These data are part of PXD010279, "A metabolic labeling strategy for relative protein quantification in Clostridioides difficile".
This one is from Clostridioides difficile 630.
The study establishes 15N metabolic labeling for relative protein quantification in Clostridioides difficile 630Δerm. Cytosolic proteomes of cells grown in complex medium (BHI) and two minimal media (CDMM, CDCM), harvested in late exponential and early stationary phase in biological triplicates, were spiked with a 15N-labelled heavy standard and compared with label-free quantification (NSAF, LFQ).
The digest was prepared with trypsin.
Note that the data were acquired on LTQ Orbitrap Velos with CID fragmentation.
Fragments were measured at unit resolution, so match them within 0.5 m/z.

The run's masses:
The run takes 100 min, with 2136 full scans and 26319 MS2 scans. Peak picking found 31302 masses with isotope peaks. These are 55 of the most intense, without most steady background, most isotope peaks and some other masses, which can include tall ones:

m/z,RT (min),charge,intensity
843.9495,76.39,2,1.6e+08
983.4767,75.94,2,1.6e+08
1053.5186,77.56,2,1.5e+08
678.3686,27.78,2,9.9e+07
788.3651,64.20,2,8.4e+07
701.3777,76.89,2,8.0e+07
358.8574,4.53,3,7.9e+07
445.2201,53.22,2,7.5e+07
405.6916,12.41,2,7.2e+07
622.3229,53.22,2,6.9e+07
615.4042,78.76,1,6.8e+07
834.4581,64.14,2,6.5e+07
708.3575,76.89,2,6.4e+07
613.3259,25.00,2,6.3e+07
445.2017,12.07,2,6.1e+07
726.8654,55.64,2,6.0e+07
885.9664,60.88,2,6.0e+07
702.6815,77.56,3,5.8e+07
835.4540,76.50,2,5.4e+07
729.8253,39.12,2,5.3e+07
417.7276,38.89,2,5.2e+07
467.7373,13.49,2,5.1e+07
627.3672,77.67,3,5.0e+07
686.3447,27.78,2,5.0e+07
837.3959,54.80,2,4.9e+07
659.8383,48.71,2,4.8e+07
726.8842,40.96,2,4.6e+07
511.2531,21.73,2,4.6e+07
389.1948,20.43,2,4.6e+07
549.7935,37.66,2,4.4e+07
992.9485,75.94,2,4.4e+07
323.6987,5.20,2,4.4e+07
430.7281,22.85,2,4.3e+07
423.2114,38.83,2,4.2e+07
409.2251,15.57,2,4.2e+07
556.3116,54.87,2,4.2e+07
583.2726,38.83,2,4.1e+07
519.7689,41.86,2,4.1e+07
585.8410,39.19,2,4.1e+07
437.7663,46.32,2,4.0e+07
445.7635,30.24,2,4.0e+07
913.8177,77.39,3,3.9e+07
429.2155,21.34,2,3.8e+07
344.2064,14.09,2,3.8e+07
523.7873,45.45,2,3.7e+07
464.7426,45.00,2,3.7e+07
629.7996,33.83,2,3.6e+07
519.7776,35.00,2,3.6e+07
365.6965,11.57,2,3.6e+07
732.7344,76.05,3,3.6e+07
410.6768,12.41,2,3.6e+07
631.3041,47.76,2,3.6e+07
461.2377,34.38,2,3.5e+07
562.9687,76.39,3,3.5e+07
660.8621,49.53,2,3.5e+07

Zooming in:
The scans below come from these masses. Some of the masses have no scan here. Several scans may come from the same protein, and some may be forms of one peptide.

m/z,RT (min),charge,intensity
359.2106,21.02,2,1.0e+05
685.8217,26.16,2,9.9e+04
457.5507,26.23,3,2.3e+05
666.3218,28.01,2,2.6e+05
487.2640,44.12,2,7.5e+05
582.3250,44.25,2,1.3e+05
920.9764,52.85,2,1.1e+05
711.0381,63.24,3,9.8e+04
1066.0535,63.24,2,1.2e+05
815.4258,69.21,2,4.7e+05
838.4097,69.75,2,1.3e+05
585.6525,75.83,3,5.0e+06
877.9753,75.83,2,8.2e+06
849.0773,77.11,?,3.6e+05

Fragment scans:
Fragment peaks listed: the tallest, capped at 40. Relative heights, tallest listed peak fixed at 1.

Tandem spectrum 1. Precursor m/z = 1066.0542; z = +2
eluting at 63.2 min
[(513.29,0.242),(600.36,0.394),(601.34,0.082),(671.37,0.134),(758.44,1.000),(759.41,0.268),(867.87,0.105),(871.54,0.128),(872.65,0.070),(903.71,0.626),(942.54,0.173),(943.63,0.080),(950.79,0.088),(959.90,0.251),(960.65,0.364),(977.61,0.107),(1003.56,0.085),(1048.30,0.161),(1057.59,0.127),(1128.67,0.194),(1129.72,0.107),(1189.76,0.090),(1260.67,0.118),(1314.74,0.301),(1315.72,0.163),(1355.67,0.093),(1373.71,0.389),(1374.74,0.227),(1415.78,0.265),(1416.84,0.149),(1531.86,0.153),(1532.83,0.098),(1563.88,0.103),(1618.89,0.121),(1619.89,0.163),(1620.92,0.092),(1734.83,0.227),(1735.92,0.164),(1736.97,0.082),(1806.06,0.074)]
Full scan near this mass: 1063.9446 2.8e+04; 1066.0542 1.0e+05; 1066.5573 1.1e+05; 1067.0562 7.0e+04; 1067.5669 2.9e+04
Matches: {"VIIAN(+0.98)GFTGEADAISASPVAAR": 0.85}
Source protein: Cell wall binding protein cwp9 (cwp9, Q183N5)
Explained peaks:
513.29 → y_5+
600.36 → y_6+
601.34 → y_6+ M+1
671.37 → y_7+
758.44 → y_8+
759.41 → y_8+ M+1
867.87 → y_18++
871.54 → y_9+
872.65 → y_9+ M+1
903.71 → y_19++
942.54 → y_10+
943.63 → y_10+ M+1
959.90 → y_20++
1003.56 → b_10+
1128.67 → y_12+
1129.72 → y_12+ M+1
1260.67 → b_13+
1314.74 → y_14+
1315.72 → y_14+ M+1
1355.67 → b_14-H2O+
1373.71 → b_14+
1374.74 → b_14+ M+1
1415.78 → y_15+
1416.84 → y_15+ M+1
1531.86 → b_16+
1532.83 → b_16+ M+1
1618.89 → b_17+
1619.89 → y_17+
1620.92 → y_17+ M+1
1734.83 → y_18+
1735.92 → y_18+ M+1
1806.06 → y_19+

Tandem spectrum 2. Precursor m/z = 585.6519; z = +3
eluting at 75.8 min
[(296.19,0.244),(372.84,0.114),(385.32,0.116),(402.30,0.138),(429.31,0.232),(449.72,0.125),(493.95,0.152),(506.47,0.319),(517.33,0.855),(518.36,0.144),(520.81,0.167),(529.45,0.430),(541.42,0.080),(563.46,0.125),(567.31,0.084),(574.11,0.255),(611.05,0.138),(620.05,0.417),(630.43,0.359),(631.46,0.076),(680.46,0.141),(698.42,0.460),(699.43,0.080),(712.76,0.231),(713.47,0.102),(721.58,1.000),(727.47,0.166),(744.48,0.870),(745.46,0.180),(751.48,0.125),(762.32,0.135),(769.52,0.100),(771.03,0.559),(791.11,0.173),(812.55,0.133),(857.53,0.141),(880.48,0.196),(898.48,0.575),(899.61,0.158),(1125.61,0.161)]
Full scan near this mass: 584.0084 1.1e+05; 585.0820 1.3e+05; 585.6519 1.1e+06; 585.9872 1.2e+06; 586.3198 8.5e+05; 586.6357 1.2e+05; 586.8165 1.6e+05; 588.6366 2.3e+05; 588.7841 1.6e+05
Matches: {"ITVPTWAEINLDNLR": 0.99}
Source protein: Alanine racemase (alr2, Q180W0)
Explained peaks:
296.19 → b_3-H2O+
372.84 → y_6++
385.32 → b_7++ or y_3-NH3+
402.30 → y_3+
429.31 → y_7++
449.72 → b_8++
493.95 → y_8++
506.47 → b_9++
517.33 → y_4+
518.36 → y_4+ M+1
529.45 → y_9++
563.46 → b_10++
611.05 → b_11-H2O++
620.05 → b_11++
630.43 → y_5+
631.46 → y_5+ M+1
680.46 → b_6-H2O+
698.42 → b_6+
699.43 → b_6+ M+1
721.58 → y_12++
727.47 → y_6-NH3+
744.48 → y_6+
745.46 → y_6+ M+1
751.48 → b_7-H2O+
769.52 → b_7+
771.03 → y_13++
791.11 → b_14++
812.55 → y_14-H2O++
857.53 → y_7+
880.48 → b_8-H2O+
898.48 → b_8+
899.61 → b_8+ M+1
1125.61 → b_10+

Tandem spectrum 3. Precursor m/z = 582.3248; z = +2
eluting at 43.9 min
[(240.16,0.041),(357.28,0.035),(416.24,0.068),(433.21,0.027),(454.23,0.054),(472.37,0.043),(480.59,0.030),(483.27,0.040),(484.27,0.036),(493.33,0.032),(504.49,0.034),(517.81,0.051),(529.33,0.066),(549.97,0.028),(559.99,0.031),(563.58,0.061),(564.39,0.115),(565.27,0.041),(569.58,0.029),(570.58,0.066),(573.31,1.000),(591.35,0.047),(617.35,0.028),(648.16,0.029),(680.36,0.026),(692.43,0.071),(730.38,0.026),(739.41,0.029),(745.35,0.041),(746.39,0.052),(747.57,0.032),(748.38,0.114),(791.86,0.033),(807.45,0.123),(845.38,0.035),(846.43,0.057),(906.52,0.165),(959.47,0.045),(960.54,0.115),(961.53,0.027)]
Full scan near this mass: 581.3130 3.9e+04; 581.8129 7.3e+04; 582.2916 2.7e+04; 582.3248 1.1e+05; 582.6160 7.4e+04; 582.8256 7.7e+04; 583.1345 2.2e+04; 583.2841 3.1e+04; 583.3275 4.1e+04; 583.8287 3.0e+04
Matches: {"EKVDYLAVAR": 0.99}
Source protein: Alanine racemase (alr2, Q180W0)
Explained peaks:
240.16 → b_2-H2O+
357.28 → b_3+
416.24 → y_4+
454.23 → b_4-H2O+
472.37 → b_4+
517.81 → y_9++
529.33 → y_5+
573.31 → parent-H2O++
617.35 → b_5-H2O+
692.43 → y_6+
730.38 → b_6-H2O+
748.38 → b_6+
807.45 → y_7+
906.52 → y_8+

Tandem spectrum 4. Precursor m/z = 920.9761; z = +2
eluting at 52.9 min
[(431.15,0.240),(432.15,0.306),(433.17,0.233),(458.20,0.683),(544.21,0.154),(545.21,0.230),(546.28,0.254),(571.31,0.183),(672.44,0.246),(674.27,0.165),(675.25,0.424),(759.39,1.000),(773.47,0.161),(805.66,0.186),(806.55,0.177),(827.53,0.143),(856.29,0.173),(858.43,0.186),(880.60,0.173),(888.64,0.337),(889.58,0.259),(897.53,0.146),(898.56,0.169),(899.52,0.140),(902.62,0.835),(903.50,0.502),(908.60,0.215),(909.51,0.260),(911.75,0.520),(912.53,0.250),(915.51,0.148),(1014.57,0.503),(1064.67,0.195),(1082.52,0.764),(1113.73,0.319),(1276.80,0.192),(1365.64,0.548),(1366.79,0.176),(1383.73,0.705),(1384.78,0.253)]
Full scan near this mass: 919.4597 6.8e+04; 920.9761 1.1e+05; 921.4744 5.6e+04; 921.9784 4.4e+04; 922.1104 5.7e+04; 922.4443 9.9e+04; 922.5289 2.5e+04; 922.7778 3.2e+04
Matches: {"VYNTSYVVGVSTLPEGR": 0.99}
Source protein: Gnat family acetyltransferase (CD630_24760, Q182G3)
Explained peaks:
458.20 → y_4+
571.31 → y_5+
672.44 → y_6+
759.39 → y_7+
827.53 → b_7+
858.43 → y_8+
897.53 → y_9-H2O+
898.56 → y_9-NH3+ or a_8+
909.51 → b_8-NH3+
911.75 → parent-H2O++
915.51 → y_9+
1014.57 → y_10+
1082.52 → b_10+
1113.73 → y_11+
1276.80 → y_12+
1365.64 → b_13-H2O+
1366.79 → b_13-H2O+ M+1
1383.73 → b_13+
1384.78 → b_13+ M+1

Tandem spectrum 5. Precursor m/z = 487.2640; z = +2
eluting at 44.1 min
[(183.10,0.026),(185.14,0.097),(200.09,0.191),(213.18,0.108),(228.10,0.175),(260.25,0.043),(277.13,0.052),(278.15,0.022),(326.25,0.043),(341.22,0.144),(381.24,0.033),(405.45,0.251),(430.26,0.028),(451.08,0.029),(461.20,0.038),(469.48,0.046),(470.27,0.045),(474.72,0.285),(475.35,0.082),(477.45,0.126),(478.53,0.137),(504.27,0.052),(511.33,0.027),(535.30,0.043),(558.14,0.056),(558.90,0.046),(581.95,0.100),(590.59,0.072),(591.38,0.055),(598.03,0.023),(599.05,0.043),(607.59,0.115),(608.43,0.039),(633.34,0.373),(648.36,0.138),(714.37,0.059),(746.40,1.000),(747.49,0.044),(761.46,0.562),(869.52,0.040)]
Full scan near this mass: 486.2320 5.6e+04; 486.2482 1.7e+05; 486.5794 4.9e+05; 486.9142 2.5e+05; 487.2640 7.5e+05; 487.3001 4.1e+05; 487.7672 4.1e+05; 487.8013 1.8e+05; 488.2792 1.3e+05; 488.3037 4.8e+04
Matches: {"NLLEEDIK": 0.99}
Source protein: Alanine racemase (alr2, Q180W0)
Explained peaks:
200.09 → a_2+
228.10 → b_2+
260.25 → y_2+
341.22 → b_3+
430.26 → y_7++
470.27 → b_4+
478.53 → parent-H2O++
504.27 → y_4+
633.34 → y_5+
714.37 → b_6+
746.40 → y_6+
747.49 → y_6+ M+1

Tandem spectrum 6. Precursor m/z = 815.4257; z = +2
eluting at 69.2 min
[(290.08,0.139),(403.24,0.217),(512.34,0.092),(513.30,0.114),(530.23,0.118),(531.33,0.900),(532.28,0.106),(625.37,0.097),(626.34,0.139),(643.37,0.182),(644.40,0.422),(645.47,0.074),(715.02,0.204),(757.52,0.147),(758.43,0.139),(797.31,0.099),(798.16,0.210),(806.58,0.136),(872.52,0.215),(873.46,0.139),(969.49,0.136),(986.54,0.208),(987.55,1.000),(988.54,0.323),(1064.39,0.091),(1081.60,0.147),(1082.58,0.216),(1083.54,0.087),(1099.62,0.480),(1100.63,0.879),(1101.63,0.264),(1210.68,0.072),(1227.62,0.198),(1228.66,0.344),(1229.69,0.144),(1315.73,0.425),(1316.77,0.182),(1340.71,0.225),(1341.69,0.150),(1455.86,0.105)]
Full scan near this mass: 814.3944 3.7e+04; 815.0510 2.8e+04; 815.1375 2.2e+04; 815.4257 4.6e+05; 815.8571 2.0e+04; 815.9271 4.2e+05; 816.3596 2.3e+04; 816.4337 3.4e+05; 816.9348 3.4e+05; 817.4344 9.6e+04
Matches: {"SNLSQIDDLIQIDR": 0.99}
Source protein: Gnat family acetyltransferase (CD630_24760, Q182G3)
Explained peaks:
290.08 → y_2+
403.24 → y_3+
512.34 → b_5-H2O+
513.30 → b_5-NH3+ or y_4-H2O+
530.23 → b_5+
531.33 → y_4+
532.28 → y_4+ M+1
625.37 → b_6-H2O+
626.34 → b_6-NH3+
643.37 → b_6+
644.40 → y_5+
645.47 → y_5+ M+1
715.02 → y_12++
757.52 → y_6+
758.43 → b_7+
806.58 → parent-H2O++
872.52 → y_7+
873.46 → b_8+
969.49 → b_9-NH3+ or y_8-H2O+
986.54 → b_9+
987.55 → y_8+
988.54 → y_8+ M+1
1081.60 → b_10-H2O+
1082.58 → b_10-NH3+ or y_9-H2O+
1099.62 → b_10+
1100.63 → y_9+
1101.63 → y_9+ M+1
1227.62 → b_11+
1228.66 → y_10+
1229.69 → y_10+ M+1
1315.73 → y_11+
1316.77 → y_11+ M+1
1340.71 → b_12+
1341.69 → b_12+ M+1
1455.86 → b_13+

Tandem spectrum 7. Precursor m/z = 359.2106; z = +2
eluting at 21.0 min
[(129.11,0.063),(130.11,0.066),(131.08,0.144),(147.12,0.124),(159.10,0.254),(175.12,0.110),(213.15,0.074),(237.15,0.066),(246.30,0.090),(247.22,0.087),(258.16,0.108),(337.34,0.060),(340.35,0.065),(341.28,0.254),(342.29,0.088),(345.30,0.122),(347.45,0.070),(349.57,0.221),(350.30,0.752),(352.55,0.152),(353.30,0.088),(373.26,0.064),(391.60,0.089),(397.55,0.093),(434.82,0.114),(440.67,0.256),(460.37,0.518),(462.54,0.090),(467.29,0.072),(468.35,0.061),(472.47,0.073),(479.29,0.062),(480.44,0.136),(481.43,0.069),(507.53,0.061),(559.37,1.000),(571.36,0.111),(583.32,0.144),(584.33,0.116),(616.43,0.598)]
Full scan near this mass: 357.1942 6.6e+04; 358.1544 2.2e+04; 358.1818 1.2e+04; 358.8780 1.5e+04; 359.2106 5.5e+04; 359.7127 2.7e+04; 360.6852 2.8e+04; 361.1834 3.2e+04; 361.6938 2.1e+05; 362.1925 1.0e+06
Matches: {"TGVDVVK": 0.99}
Source protein: L-lactate oxidase (CD630_23870, Q181X1)
Explained peaks:
129.11 → y_1-H2O+
130.11 → y_1-NH3+
131.08 → a_2+
147.12 → y_1+
159.10 → b_2+
246.30 → y_2+
258.16 → b_3+
345.30 → y_3+
350.30 → parent-H2O++
373.26 → b_4+
460.37 → y_4+
559.37 → y_5+
571.36 → b_6+
616.43 → y_6+

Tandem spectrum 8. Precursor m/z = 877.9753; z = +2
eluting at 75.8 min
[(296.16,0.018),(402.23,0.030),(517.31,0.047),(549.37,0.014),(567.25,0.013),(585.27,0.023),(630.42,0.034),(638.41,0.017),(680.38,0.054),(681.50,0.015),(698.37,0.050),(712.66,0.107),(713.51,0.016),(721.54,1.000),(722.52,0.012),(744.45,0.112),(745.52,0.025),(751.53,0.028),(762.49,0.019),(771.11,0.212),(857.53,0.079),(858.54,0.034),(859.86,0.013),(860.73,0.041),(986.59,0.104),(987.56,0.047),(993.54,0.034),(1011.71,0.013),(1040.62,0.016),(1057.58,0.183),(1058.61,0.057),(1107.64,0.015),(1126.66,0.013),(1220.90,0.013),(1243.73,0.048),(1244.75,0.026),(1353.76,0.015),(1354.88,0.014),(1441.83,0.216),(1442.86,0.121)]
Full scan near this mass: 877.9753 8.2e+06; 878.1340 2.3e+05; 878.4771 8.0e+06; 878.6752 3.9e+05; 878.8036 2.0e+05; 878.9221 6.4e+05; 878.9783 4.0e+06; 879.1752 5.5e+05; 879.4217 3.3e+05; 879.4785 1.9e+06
The same neutral mass as scan 2, in a different charge state and at about the same time. The peaks in common include that scan's b_6+, y_3+, y_4+, y_5+, y_6+, y_7+, y_12++ and y_13++.
Matches: {"ITVPTWAEINLDNLR": 0.99}
Source protein: Alanine racemase (alr2, Q180W0)
Explained peaks:
402.23 → y_3+
517.31 → y_4+
630.42 → y_5+
680.38 → b_6-H2O+
681.50 → b_6-H2O+ M+1
698.37 → b_6+
712.66 → y_12-H2O++
721.54 → y_12++
744.45 → y_6+
745.52 → y_6+ M+1
751.53 → b_7-H2O+
771.11 → y_13++
857.53 → y_7+
858.54 → y_7+ M+1
986.59 → y_8+
987.56 → y_8+ M+1
993.54 → b_9-H2O+
1057.58 → y_9+
1058.61 → y_9+ M+1
1107.64 → b_10-H2O+
1243.73 → y_10+
1244.75 → y_10+ M+1
1353.76 → b_12+
1354.88 → b_12+ M+1
1441.83 → y_12+
1442.86 → y_12+ M+1

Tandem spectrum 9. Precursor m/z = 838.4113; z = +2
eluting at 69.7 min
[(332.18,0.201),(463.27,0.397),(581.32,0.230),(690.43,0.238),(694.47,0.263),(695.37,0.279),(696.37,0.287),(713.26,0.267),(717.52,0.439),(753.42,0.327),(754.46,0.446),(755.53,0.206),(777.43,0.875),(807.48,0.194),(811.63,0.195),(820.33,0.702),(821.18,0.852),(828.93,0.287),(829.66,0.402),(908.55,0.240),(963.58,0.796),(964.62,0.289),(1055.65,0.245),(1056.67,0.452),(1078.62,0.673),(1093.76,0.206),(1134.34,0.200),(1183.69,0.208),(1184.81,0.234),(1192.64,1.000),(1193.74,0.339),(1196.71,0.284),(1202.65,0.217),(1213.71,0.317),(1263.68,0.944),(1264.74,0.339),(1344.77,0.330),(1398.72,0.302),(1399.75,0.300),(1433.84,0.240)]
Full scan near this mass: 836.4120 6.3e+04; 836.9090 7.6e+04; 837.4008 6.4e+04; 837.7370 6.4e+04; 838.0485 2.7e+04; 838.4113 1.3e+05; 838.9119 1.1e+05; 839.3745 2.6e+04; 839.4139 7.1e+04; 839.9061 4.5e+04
Matches: {"LEGLANDWSNLMANK": 0.99}
Source protein: Cell wall binding protein cwp9 (cwp9, Q183N5)
Explained peaks:
332.18 → y_3+
463.27 → y_4+
581.32 → b_6-NH3+
690.43 → y_6+
695.37 → b_7-H2O+
696.37 → b_7-NH3+
717.52 → y_13++
777.43 → y_7+
829.66 → parent-H2O++
963.58 → y_8+
964.62 → y_8+ M+1
1078.62 → y_9+
1192.64 → y_10+
1193.74 → y_10+ M+1
1196.71 → b_11-NH3+
1213.71 → b_11+
1263.68 → y_11+
1264.74 → y_11+ M+1
1344.77 → b_12+
1398.72 → b_13-NH3+
1399.75 → b_13-NH3+ M+1
1433.84 → y_13+

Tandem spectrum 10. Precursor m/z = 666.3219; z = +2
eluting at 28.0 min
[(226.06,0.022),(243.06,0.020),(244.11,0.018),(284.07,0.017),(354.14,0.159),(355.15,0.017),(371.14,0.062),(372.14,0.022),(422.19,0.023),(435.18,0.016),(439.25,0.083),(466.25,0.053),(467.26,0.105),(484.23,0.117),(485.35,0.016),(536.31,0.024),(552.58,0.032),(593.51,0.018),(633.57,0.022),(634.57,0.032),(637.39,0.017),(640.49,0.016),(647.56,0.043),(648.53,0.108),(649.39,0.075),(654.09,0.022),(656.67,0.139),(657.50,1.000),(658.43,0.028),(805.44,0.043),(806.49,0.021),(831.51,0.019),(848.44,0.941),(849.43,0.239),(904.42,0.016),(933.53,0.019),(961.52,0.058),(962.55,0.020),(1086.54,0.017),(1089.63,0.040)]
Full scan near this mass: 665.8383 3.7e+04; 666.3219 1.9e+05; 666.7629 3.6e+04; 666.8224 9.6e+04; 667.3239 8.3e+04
Matches: {"QNQIPNTTMER": 0.99}
Source protein: Cell wall binding protein cwp9 (cwp9, Q183N5)
Explained peaks:
226.06 → b_2-NH3+
243.06 → b_2+
354.14 → b_3-NH3+
355.15 → b_3-NH3+ M+1
371.14 → b_3+
372.14 → b_3+ M+1
466.25 → b_4-H2O+
467.26 → b_4-NH3+
484.23 → b_4+
485.35 → b_4+ M+1
536.31 → y_4+
657.50 → parent-H2O++
848.44 → y_7+
849.43 → y_7+ M+1
961.52 → y_8+
962.55 → y_8+ M+1
1089.63 → y_9+

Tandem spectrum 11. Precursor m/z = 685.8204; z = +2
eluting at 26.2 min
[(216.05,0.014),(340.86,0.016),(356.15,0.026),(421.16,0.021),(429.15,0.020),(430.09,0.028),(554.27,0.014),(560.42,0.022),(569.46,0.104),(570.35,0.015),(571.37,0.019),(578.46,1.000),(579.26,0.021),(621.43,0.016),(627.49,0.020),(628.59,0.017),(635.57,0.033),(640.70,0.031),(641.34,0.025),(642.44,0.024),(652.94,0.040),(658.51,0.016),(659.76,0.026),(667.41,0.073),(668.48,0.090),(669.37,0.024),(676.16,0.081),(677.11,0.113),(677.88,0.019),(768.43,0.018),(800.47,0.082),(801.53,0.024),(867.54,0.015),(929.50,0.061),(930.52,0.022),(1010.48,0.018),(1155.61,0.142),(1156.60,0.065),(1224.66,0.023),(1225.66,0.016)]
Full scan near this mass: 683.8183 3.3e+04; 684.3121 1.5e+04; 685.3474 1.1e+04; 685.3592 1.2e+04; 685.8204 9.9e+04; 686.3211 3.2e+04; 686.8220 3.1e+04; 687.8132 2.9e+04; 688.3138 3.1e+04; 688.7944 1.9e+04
Matches: {"TNPEEGTNMLHK": 0.99}
Source protein: Cell wall binding protein cwp9 (cwp9, Q183N5)
Explained peaks:
554.27 → b_5-NH3+
569.46 → y_10-H2O++
578.46 → y_10++
635.57 → y_11++
677.11 → parent-H2O++
800.47 → y_7+
801.53 → y_7+ M+1
929.50 → y_8+
930.52 → y_8+ M+1
1155.61 → y_10+
1156.60 → y_10+ M+1
1224.66 → b_11+
1225.66 → b_11+ M+1

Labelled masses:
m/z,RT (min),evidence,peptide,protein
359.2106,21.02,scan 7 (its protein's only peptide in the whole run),TGVDVVK,L-lactate oxidase (Q181X1) (rests on one peptide)
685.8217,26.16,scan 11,TNPEEGTNMLHK,cwp9
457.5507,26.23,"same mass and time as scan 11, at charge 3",TNPEEGTNMLHK,cwp9
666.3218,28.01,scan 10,QNQIPNTTMER,cwp9
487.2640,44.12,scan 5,NLLEEDIK,alr2
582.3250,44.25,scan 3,EKVDYLAVAR,alr2
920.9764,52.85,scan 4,VYNTSYVVGVSTLPEGR,Gnat family acetyltransferase (Q182G3)
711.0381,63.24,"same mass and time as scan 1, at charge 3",VIIAN(+0.98)GFTGEADAISASPVAAR,cwp9
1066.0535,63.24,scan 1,VIIAN(+0.98)GFTGEADAISASPVAAR,cwp9
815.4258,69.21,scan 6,SNLSQIDDLIQIDR,Gnat family acetyltransferase (Q182G3)
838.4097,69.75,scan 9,LEGLANDWSNLMANK,cwp9
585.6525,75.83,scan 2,ITVPTWAEINLDNLR,alr2
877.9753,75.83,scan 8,ITVPTWAEINLDNLR,alr2
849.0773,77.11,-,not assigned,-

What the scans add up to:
- Scans 1, 9, 10 and 11: 4 peptides of Cell wall binding protein cwp9 (cwp9, Q183N5). These scans cover residues 85-95, 154-175, 347-361 and 427-438 of its 467 residues.
- Scans 2, 3, 5 and 8: 3 peptides of Alanine racemase (alr2, Q180W0). These scans cover residues 4-18, 26-33 and 57-66 of its 385 residues.
- Scans 4 and 6: 2 peptides of Gnat family acetyltransferase (CD630_24760, Q182G3). These scans cover residues 68-84 and 151-164 of its 394 residues.